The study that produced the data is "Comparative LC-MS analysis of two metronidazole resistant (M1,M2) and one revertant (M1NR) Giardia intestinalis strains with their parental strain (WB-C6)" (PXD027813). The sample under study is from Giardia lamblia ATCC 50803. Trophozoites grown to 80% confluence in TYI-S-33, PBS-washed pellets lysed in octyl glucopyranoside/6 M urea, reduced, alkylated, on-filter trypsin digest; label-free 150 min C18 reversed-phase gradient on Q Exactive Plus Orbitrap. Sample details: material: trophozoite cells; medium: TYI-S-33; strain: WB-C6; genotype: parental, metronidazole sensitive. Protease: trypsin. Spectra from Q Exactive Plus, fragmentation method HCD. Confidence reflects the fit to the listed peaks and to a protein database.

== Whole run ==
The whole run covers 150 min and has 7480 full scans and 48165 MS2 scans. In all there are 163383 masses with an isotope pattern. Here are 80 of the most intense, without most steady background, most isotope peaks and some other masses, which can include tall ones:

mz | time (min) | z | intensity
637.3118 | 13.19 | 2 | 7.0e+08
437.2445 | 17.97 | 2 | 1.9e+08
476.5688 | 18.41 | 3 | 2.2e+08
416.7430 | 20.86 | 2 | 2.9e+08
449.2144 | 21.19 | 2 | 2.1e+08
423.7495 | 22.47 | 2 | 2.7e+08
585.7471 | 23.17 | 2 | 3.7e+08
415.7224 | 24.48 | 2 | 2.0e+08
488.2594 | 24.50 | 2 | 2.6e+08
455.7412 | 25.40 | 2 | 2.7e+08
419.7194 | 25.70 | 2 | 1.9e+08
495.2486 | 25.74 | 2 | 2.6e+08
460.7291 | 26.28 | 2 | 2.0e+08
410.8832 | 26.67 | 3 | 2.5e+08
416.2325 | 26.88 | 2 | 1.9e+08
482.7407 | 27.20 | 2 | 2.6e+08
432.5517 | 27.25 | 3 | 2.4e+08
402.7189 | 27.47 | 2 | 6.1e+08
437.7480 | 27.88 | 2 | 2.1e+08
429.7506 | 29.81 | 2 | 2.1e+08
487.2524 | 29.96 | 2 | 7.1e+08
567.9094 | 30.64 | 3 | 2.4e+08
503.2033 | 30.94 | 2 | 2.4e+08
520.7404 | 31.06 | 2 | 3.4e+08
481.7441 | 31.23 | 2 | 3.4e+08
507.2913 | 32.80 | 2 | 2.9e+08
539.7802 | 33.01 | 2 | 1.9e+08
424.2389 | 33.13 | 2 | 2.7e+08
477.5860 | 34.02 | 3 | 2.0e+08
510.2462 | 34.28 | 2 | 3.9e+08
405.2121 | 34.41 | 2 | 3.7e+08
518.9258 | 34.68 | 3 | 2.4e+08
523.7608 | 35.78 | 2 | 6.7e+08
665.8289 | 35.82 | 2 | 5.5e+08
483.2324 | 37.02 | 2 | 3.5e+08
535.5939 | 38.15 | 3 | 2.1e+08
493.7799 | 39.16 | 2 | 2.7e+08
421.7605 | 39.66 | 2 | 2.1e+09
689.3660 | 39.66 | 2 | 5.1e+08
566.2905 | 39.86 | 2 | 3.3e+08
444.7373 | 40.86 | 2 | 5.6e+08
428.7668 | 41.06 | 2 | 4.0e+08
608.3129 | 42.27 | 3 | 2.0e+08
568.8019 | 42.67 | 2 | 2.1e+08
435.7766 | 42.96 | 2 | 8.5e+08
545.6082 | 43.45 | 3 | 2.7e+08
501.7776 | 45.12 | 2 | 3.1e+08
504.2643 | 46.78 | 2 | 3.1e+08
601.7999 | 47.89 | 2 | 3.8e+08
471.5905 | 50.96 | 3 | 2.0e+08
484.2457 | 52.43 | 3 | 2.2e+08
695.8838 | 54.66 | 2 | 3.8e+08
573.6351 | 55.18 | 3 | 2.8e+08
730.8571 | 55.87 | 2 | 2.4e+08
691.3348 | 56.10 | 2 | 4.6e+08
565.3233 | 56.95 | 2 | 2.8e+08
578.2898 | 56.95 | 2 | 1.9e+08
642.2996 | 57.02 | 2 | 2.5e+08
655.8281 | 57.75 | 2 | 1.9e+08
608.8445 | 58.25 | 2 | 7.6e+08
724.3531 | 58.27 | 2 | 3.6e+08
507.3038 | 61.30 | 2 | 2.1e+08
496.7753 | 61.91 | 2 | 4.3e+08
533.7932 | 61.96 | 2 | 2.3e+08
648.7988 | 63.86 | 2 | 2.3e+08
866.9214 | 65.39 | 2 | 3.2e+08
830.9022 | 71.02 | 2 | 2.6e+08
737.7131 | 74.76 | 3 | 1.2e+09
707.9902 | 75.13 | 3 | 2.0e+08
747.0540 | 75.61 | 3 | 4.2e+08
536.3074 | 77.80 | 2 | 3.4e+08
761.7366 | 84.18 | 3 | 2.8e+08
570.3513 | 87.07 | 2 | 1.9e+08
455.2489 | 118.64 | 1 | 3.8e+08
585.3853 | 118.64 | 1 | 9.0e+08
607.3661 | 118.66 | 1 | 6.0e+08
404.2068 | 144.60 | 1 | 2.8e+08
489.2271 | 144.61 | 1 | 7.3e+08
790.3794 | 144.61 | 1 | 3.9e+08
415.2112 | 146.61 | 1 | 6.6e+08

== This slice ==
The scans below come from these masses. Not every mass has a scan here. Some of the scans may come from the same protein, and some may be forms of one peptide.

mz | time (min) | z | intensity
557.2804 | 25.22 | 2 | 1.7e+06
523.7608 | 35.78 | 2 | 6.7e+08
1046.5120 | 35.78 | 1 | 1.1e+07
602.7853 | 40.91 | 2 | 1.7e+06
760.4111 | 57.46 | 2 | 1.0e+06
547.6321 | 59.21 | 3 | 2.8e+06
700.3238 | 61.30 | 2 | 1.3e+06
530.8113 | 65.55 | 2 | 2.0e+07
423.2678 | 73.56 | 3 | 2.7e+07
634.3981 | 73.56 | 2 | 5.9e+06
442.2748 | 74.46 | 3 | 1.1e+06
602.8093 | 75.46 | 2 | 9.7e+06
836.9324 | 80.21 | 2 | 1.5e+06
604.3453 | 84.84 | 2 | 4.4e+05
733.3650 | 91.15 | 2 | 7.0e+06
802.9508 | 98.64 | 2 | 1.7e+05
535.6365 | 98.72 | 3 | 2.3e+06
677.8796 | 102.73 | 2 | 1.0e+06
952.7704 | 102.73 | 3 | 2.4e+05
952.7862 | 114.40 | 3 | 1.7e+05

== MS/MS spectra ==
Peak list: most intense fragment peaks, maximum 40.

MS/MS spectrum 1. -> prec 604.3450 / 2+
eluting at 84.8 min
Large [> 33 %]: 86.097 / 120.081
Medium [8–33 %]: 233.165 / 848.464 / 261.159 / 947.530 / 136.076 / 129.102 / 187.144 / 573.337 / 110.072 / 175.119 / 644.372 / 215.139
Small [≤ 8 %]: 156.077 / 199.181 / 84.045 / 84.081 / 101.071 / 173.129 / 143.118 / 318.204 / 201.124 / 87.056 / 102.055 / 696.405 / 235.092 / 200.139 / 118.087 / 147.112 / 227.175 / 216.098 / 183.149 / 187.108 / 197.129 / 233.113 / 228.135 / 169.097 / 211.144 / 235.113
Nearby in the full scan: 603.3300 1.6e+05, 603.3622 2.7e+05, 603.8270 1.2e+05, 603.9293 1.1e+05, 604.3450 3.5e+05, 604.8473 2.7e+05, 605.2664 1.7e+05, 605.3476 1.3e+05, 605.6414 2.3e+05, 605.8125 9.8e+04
Top hit: FLVGFAPLTSR (almost certain, 99%)
From: Tubulin beta chain (P05304)
Annotation: 175.119 [y1], 573.337 [y5], 644.372 [y6], 848.464 [y8], 947.530 [y9], 261.159 [b2], 233.165 [a2], 169.097 [AP internal], 183.149 [PL-CO internal], 187.144 [LT-CO internal], 197.129 [LT-H2O internal], 211.144 [PL internal], 215.139 [LT internal], 86.097 [immonium L/I], 120.081 [immonium F]

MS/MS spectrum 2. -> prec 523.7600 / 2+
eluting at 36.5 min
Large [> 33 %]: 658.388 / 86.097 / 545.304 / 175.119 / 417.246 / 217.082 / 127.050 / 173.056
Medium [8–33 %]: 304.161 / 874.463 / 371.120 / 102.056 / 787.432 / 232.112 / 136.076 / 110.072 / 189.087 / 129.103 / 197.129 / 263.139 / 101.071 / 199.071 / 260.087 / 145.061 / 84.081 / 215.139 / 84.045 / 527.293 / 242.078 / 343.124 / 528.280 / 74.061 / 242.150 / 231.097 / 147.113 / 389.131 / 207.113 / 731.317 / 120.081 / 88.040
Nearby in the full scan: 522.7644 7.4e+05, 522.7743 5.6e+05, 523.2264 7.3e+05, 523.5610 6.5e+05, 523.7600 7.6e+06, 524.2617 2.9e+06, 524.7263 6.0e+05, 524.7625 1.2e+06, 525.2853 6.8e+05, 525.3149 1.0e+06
Top hit: GDSELQIER (almost certain, 99%)
From: Tubulin beta chain (P05304)
Annotation: 175.119 [y1], 304.161 [y2], 417.246 [y3], 545.304 [y4], 658.388 [y5], 787.432 [y6], 874.463 [y7], 173.056 [b2], 260.087 [b3], 389.131 [b4], 527.293 [y4-H2O], 528.280 [y4-NH3], 242.078 [b3-H2O], 371.120 [b4-H2O], 145.061 [a2], 189.087 [SE-CO internal], 199.071 [SE-H2O internal], 217.082 [SE internal], 242.150 [LQ internal], 84.045 [immonium E-H2O], 86.097 [immonium L/I], 88.040 [immonium D], 101.071 [immonium Q], 102.056 [immonium E]

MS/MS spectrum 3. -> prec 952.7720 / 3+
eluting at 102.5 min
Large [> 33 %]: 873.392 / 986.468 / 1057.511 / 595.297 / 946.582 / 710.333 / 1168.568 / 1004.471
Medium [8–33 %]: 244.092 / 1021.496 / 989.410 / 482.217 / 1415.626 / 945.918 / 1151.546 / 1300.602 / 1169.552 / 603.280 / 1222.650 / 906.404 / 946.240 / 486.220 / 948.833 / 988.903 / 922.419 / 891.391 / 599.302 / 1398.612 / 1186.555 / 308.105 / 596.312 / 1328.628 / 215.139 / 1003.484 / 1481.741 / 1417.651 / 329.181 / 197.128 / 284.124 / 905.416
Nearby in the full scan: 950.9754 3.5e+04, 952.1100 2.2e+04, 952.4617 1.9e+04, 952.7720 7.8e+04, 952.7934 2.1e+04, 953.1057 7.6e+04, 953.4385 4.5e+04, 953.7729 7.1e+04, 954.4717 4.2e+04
Top hit: QLVEHADEVFC(+57.02)IDNEALYDIC(+57.02)FR (almost certain, 99%)
From: Tubulin beta chain (P05304)
Annotation: 482.217 [y3], 595.297 [y4], 710.333 [y5], 873.392 [y6], 986.468 [y7], 1057.511 [y8], 1186.555 [y9], 1300.602 [y10], 1415.626 [y11], 922.419 [b8], 1021.496 [b9], 1168.568 [b10], 1398.612 [y11-NH3], 1003.484 [b9-H2O], 1004.471 [b9-NH3], 1151.546 [b10-NH3], 891.391 [b15-H2O++], 244.092 [NE internal], 308.105 [FC(+57.02) internal]

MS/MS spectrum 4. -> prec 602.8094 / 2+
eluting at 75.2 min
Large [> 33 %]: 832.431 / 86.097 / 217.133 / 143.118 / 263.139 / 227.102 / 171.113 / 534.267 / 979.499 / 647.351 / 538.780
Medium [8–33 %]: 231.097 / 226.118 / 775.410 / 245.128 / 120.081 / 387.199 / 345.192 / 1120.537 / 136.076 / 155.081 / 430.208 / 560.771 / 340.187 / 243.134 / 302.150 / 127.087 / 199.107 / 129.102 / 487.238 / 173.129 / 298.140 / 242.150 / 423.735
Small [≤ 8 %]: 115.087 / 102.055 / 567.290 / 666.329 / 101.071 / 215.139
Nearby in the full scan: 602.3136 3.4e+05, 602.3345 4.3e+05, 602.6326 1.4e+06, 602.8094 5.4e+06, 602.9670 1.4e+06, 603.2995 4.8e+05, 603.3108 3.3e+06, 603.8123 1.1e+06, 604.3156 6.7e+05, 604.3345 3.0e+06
Top hit: AGPFGQIFRPD (almost certain, 99%)
From: Tubulin beta chain (P05304)
Annotation: 231.097 [y2], 387.199 [y3], 534.267 [y4], 647.351 [y5], 775.410 [y6], 832.431 [y7], 979.499 [y8], 538.780 [y9++], 567.290 [y10++], 226.118 [b3], 430.208 [b5], 101.071 [a2], 127.087 [GP-CO internal], 155.081 [GP internal], 217.133 [PF-CO internal], 242.150 [QI internal], 245.128 [PF internal], 302.150 [GPF internal], 86.097 [immonium L/I], 120.081 [immonium F]

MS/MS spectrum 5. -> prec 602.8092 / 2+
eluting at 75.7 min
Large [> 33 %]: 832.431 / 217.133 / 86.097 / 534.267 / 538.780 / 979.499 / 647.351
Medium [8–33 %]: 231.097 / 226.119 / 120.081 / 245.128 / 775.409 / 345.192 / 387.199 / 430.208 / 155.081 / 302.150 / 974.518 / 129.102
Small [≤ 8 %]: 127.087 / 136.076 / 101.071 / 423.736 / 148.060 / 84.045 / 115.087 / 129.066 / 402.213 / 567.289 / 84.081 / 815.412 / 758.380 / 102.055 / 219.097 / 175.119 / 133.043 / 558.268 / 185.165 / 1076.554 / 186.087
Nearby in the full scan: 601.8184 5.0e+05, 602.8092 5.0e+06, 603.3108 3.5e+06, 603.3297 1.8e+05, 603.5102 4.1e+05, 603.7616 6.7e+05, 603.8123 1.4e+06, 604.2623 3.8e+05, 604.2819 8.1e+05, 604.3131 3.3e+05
The same precursor as scan 4. Shared peaks include scan 4's y3, y4, y5, y6, y7, y8, y9++ and y10++.
Top hit: AGPFGQIFRPD (almost certain, 99%)
From: Tubulin beta chain (P05304)
Annotation: 231.097 [y2], 387.199 [y3], 534.267 [y4], 647.351 [y5], 775.409 [y6], 832.431 [y7], 979.499 [y8], 1076.554 [y9], 538.780 [y9++], 567.289 [y10++], 129.066 [b2], 226.119 [b3], 430.208 [b5], 558.268 [b6], 974.518 [b9], 758.380 [y6-NH3], 815.412 [y7-NH3], 101.071 [a2], 402.213 [a5], 127.087 [GP-CO internal], 155.081 [GP internal], 186.087 [GQ internal], 217.133 [PF-CO internal], 245.128 [PF internal], 302.150 [GPF internal], 84.045 [immonium Q-NH3], 86.097 [immonium L/I], 120.081 [immonium F]

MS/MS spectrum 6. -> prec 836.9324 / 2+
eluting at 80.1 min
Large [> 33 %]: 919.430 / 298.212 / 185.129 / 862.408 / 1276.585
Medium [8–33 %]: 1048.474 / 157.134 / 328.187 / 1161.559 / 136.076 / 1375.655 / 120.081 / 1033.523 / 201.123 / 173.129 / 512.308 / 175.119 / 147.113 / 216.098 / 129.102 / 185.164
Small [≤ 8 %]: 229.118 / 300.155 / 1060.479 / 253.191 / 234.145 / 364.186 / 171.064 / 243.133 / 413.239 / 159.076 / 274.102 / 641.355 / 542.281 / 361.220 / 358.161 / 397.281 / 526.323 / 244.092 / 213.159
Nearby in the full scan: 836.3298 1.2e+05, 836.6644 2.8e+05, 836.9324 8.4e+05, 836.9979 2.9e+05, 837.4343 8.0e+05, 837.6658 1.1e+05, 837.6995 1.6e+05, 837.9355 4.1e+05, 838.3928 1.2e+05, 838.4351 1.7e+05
Top hit: AILVDLE(+57.02)PGTMDSVR (less likely, 30%); alternatively AILVDLEPGTMD(+57.02)SVR (less likely, 30%); alternatively AILVDLEPGTM(+57.02)DSVR (less likely, 15%)
Too few site-determining ions to place the modification firmly.
From: Tubulin beta chain (P05304), if the peptide is right
Annotation (best match): 175.119 [y1], 361.220 [y3], 862.408 [y8], 1048.474 [y9], 1161.559 [y10], 1276.585 [y11], 1375.655 [y12], 185.129 [b2], 298.212 [b3], 397.281 [b4], 512.308 [b5], 157.134 [a2], 159.076 [GT internal], 185.164 [LV-CO internal], 201.123 [DL-CO internal], 213.159 [LV internal], 229.118 [DL internal], 300.155 [LE(+57.02) internal], 328.187 [LVD internal]

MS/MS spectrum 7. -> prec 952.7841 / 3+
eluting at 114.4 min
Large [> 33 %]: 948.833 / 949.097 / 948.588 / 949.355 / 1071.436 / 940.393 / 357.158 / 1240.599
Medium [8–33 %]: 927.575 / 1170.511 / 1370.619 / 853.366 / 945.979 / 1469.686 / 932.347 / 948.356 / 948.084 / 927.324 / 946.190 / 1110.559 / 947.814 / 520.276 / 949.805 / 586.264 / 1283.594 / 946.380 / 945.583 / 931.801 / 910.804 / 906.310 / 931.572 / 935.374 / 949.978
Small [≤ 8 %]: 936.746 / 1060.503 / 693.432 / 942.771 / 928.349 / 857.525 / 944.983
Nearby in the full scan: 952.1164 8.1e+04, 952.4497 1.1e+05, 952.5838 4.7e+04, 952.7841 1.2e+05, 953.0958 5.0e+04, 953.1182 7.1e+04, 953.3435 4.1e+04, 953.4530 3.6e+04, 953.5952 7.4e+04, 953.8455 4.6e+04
Top hit: LTC(+57.02)PTYGDLNHLVSLVMSGC(+57.02)TSC(+57.02)LR at M+2 (highly likely, 90%)
From: Tubulin beta chain (P05304)
Annotation: 853.366 [y7], 940.393 [y8], 1071.436 [y9], 1170.511 [y10], 1283.594 [y11], 1370.619 [y12], 1469.686 [y13], 1240.599 [y22++], 357.158 [b3-H2O]

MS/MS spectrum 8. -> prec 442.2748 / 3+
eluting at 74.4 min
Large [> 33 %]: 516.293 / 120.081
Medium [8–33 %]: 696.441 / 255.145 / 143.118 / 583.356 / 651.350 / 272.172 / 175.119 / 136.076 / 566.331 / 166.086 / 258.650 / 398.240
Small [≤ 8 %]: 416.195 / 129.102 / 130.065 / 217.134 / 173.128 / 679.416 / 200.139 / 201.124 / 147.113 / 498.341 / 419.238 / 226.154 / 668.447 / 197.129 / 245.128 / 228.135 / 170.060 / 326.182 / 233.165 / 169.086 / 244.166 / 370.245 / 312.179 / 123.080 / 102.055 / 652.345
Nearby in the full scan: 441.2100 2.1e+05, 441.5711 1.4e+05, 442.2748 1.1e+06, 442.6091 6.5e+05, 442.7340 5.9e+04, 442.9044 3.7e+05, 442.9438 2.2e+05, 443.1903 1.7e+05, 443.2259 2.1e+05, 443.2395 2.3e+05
Top hit: (+57.02)-KLAVNLIPFPR (less likely, 35%)
From: Tubulin beta chain (P05304), if the peptide is right
Annotation: 175.119 [y1], 272.172 [y2], 419.238 [y3], 516.293 [y4], 258.650 [y4++], 370.245 [b3], 583.356 [b5], 696.441 [b6], 255.145 [y2-NH3], 226.154 [b4-H2O++], 566.331 [b5-NH3], 679.416 [b6-NH3], 668.447 [a6], 200.139 [NL-CO internal], 217.134 [PF-CO internal], 228.135 [NL internal], 245.128 [PF internal], 398.240 [LAVN internal], 120.081 [immonium F]

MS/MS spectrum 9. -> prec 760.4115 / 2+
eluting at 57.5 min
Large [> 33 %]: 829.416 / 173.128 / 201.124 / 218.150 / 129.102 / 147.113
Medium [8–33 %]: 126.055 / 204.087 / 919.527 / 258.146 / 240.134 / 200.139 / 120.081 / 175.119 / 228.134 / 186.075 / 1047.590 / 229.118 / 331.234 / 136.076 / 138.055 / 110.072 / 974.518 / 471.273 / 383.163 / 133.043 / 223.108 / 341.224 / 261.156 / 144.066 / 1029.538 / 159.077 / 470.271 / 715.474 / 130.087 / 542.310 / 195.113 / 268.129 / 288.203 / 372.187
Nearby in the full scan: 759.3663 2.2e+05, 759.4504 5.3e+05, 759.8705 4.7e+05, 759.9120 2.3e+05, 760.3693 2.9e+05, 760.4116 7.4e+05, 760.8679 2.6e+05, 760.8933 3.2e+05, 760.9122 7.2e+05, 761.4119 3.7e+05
Top hit: SLGGGTGAGM(+15.99)GTLLIAK (almost certain, 99%)
From: Tubulin beta chain (P05304)
Annotation: 147.113 [y1], 218.150 [y2], 331.234 [y3], 715.474 [y7], 919.527 [y9], 1047.590 [y11], 201.124 [b2], 258.146 [b3], 372.187 [b5], 129.102 [y1-H2O], 130.087 [y1-NH3], 200.139 [y2-H2O], 240.134 [b3-H2O], 173.128 [a2], 228.134 [LGG internal]

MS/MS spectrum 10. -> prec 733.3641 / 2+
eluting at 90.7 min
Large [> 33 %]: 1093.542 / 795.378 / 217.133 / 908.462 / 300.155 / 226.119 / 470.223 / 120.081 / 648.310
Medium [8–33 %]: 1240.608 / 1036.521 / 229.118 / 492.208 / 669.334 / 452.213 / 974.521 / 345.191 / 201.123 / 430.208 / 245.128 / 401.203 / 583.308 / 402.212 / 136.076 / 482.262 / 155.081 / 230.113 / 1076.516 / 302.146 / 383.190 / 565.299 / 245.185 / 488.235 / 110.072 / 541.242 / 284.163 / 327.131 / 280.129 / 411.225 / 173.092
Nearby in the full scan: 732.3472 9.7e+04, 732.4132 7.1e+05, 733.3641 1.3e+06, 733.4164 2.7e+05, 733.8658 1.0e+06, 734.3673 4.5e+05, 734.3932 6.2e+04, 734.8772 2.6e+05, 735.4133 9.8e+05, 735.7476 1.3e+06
Against scan 4, this peptide measures about 261.11 Da heavier. Shared peaks include that scan's b3 and b5. Moved by the same mass: scan 4's y2 to 492.208 (y4 here), y3 to 648.310 (y5 here), y4 to 795.378 (y6 here), y5 to 908.462 (y7 here), y6 to 1036.521 (y8 here).
Top hit: AGPFGQIFRPDNF (almost certain, 99%)
From: Tubulin beta chain (P05304)
Annotation: 280.129 [y2], 492.208 [y4], 648.310 [y5], 795.378 [y6], 908.462 [y7], 1036.521 [y8], 1093.542 [y9], 1240.608 [y10], 669.334 [y11++], 226.119 [b3], 430.208 [b5], 974.521 [b9], 1076.516 [y9-NH3], 541.242 [b6-NH3], 402.212 [a5], 155.081 [GP internal], 217.133 [PF-CO internal], 245.128 [PF internal], 327.131 [PDN internal], 120.081 [immonium F]

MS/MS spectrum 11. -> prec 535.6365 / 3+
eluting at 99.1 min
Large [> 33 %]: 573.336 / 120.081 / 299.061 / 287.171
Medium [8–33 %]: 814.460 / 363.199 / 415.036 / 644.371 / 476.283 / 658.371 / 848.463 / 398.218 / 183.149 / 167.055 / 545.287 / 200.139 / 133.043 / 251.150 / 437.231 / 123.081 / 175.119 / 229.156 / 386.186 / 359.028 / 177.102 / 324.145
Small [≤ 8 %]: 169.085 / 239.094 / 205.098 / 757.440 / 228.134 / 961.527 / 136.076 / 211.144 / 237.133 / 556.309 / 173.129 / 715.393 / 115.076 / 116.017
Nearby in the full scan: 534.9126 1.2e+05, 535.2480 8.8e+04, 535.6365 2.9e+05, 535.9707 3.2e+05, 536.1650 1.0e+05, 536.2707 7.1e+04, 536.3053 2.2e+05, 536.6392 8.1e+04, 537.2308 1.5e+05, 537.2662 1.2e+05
Against scan 1, the neutral mass is about 397.21 Da heavier. Recurring here: scan 1's y1, y5, y6 and y8. Moved by the same mass: that scan's b2 to 658.371 (b5 here).
Top hit: LHFFLVGFAPLTSR (almost certain, 99%)
From: Tubulin beta chain (P05304)
Annotation: 175.119 [y1], 363.199 [y3], 476.283 [y4], 573.336 [y5], 287.171 [y5++], 644.371 [y6], 848.463 [y8], 251.150 [b2], 398.218 [b3], 545.287 [b4], 658.371 [b5], 757.440 [b6], 814.460 [b7], 961.527 [b8], 556.309 [y5-NH3], 177.102 [GF-CO internal], 183.149 [PL-CO internal], 205.098 [GF internal], 211.144 [PL internal], 120.081 [immonium F]

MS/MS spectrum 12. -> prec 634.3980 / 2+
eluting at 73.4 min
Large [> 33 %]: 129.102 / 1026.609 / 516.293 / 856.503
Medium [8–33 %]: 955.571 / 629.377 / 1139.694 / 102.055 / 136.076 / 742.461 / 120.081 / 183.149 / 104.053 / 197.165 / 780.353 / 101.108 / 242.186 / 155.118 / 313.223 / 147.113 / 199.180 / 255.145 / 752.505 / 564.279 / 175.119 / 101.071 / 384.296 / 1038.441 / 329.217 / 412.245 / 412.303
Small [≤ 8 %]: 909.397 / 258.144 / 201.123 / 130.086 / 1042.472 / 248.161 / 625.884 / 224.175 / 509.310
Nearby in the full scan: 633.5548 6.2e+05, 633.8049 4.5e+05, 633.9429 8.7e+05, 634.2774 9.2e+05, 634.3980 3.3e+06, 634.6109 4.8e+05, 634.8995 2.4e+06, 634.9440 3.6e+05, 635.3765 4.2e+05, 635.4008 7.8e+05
Top hit: KLAVNLIPFPR (almost certain, 99%)
From: Tubulin beta chain (P05304)
Annotation: 175.119 [y1], 516.293 [y4], 629.377 [y5], 742.461 [y6], 856.503 [y7], 955.571 [y8], 1026.609 [y9], 1139.694 [y10], 242.186 [b2], 313.223 [b3], 752.505 [b7], 255.145 [y2-NH3], 224.175 [b2-H2O], 509.310 [b5-NH3], 101.108 [a1], 625.884 [p-NH3++], 120.081 [immonium F]

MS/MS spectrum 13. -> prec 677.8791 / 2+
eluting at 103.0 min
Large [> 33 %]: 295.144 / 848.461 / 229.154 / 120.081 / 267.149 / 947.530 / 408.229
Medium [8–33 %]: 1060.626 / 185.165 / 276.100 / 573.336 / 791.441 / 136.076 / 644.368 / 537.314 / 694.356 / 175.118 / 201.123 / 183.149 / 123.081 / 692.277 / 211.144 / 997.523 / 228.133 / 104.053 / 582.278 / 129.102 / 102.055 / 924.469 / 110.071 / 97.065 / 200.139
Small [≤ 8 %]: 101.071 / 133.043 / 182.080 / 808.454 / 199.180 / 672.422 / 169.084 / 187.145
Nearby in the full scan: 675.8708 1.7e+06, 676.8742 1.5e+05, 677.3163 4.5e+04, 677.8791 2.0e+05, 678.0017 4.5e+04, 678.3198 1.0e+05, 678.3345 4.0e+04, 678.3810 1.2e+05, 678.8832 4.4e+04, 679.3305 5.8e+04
Relative to scan 1, this peptide measures about 147.07 Da heavier. Recurring here: that scan's y1, y5, y6, y8 and y9. Moved by the same mass: scan 1's b2 to 408.229 (b3 here).
Top hit: FFLVGFAPLTSR (almost certain, 99%)
From: Tubulin beta chain (P05304)
Annotation: 175.118 [y1], 573.336 [y5], 644.368 [y6], 791.441 [y7], 848.461 [y8], 947.530 [y9], 295.144 [b2], 408.229 [b3], 267.149 [a2], 183.149 [PL-CO internal], 211.144 [PL internal], 120.081 [immonium F]

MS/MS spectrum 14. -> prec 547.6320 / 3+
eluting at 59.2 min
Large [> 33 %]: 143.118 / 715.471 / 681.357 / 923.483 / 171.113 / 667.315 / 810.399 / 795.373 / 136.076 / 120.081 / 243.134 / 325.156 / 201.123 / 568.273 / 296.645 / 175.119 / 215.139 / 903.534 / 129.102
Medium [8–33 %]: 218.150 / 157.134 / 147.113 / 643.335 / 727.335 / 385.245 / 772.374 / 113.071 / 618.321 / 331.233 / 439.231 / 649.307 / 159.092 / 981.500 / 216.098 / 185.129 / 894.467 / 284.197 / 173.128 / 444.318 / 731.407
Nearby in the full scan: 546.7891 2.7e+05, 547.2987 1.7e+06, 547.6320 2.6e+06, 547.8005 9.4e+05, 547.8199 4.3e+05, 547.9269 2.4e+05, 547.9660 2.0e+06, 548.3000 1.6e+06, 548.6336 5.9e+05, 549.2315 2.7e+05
Against scan 9, this peptide measures about 121.07 Da heavier. Shared peaks include scan 9's y1, y2, y3 and y7.
Top hit: HSLGGGTGAGMGTLLIAK (highly likely, 90%)
From: Tubulin beta chain (P05304)
Annotation: 147.113 [y1], 218.150 [y2], 331.233 [y3], 444.318 [y4], 715.471 [y7], 903.534 [y9], 667.315 [b8], 795.373 [b10], 129.102 [y1-H2O], 201.123 [y2-NH3], 296.645 [b7-H2O++], 649.307 [b8-H2O], 325.156 [b8-H2O++], 216.098 [GGT internal], 385.245 [GTLL internal]

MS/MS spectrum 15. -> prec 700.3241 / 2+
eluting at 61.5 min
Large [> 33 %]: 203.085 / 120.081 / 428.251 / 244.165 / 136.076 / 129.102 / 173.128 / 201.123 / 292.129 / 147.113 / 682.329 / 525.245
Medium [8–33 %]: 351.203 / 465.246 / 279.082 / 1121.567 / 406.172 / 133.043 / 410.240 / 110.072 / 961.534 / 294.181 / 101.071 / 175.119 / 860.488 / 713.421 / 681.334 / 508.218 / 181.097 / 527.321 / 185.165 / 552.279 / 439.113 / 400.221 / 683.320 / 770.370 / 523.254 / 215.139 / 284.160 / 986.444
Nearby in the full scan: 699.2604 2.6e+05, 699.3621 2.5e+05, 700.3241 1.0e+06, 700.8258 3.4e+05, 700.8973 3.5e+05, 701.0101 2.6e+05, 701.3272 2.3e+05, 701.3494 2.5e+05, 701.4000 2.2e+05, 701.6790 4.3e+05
Top hit: M(+15.99)MC(+57.02)TFSVVPSPK (more likely than not, 65%); alternatively MM(+15.99)C(+57.02)TFSVVPSPK (less likely, 35%)
Too few site-determining ions to place the modification firmly.
From: Tubulin beta chain (P05304)
Annotation (best match): 147.113 [y1], 244.165 [y2], 428.251 [y4], 527.321 [y5], 713.421 [y7], 860.488 [y8], 961.534 [y9], 1121.567 [y10], 279.082 [b2], 439.113 [b3], 129.102 [y1-H2O], 410.240 [y4-H2O], 552.279 [y10-H2O++], 284.160 [VPS internal], 120.081 [immonium F], 133.043 [immonium C(cam)]

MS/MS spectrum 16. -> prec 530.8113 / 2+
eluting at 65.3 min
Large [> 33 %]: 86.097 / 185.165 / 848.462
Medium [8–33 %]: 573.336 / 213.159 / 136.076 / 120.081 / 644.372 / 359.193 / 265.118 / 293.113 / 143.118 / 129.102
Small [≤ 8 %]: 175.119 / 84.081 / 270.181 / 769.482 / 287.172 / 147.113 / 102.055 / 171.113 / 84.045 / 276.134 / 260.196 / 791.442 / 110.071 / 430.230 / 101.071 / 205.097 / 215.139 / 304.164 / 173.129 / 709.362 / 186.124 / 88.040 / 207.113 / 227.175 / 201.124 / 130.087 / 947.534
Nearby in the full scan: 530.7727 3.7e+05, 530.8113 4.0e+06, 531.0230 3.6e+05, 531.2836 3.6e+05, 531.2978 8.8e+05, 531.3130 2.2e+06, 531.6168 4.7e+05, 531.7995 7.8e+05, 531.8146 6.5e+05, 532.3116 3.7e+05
Relative to scan 1, the neutral mass is about 147.07 Da lighter. Recurring here: scan 1's y1, y5, y6, y8 and y9.
Top hit: LVGFAPLTSR (almost certain, 99%)
From: Tubulin beta chain (P05304)
Annotation: 175.119 [y1], 573.336 [y5], 287.172 [y5++], 644.372 [y6], 791.442 [y7], 848.462 [y8], 947.534 [y9], 213.159 [b2], 270.181 [b3], 185.165 [a2], 205.097 [GF internal], 215.139 [LT internal], 276.134 [GFA internal], 304.164 [VGF internal], 86.097 [immonium L/I], 120.081 [immonium F]

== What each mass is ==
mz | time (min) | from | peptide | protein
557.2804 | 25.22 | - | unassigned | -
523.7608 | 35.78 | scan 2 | GDSELQIER | Tubulin beta chain (P05304)
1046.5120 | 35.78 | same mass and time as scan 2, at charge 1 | GDSELQIER | Tubulin beta chain (P05304)
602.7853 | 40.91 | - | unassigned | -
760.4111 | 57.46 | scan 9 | SLGGGTGAGM(+15.99)GTLLIAK | Tubulin beta chain (P05304)
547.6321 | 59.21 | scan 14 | HSLGGGTGAGMGTLLIAK | Tubulin beta chain (P05304)
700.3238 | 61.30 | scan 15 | M(+15.99)MC(+57.02)TFSVVPSPK (site uncertain) | Tubulin beta chain (P05304)
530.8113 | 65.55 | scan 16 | LVGFAPLTSR | Tubulin beta chain (P05304)
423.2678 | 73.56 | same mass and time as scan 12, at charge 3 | KLAVNLIPFPR | Tubulin beta chain (P05304)
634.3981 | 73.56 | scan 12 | KLAVNLIPFPR | Tubulin beta chain (P05304)
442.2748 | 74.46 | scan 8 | (+57.02)-KLAVNLIPFPR (only a guess) | Tubulin beta chain (P05304), if the peptide is right
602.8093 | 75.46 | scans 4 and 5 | AGPFGQIFRPD | Tubulin beta chain (P05304)
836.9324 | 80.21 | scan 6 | AILVDLE(+57.02)PGTMDSVR (only a guess) | Tubulin beta chain (P05304), if the peptide is right
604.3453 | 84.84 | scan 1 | FLVGFAPLTSR | Tubulin beta chain (P05304)
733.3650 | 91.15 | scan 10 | AGPFGQIFRPDNF | Tubulin beta chain (P05304)
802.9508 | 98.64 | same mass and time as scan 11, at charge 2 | LHFFLVGFAPLTSR | Tubulin beta chain (P05304)
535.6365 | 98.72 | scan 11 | LHFFLVGFAPLTSR | Tubulin beta chain (P05304)
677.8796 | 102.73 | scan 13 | FFLVGFAPLTSR | Tubulin beta chain (P05304)
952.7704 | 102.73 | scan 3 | QLVEHADEVFC(+57.02)IDNEALYDIC(+57.02)FR | Tubulin beta chain (P05304)
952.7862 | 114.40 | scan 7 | LTC(+57.02)PTYGDLNHLVSLVMSGC(+57.02)TSC(+57.02)LR at M+2 | Tubulin beta chain (P05304)

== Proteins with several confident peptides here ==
- Scans 1, 2, 3, 4, 5, 7, 9, 10, 11, 12, 13, 14, 15 and 16: 13 peptides of Tubulin beta chain (P05304). These scans cover residues 38-46, 78-90, 137-154, 163-174, 191-213, 217-241 and 252-276 of its 446 residues. Scans 6 and 8 may belong here too.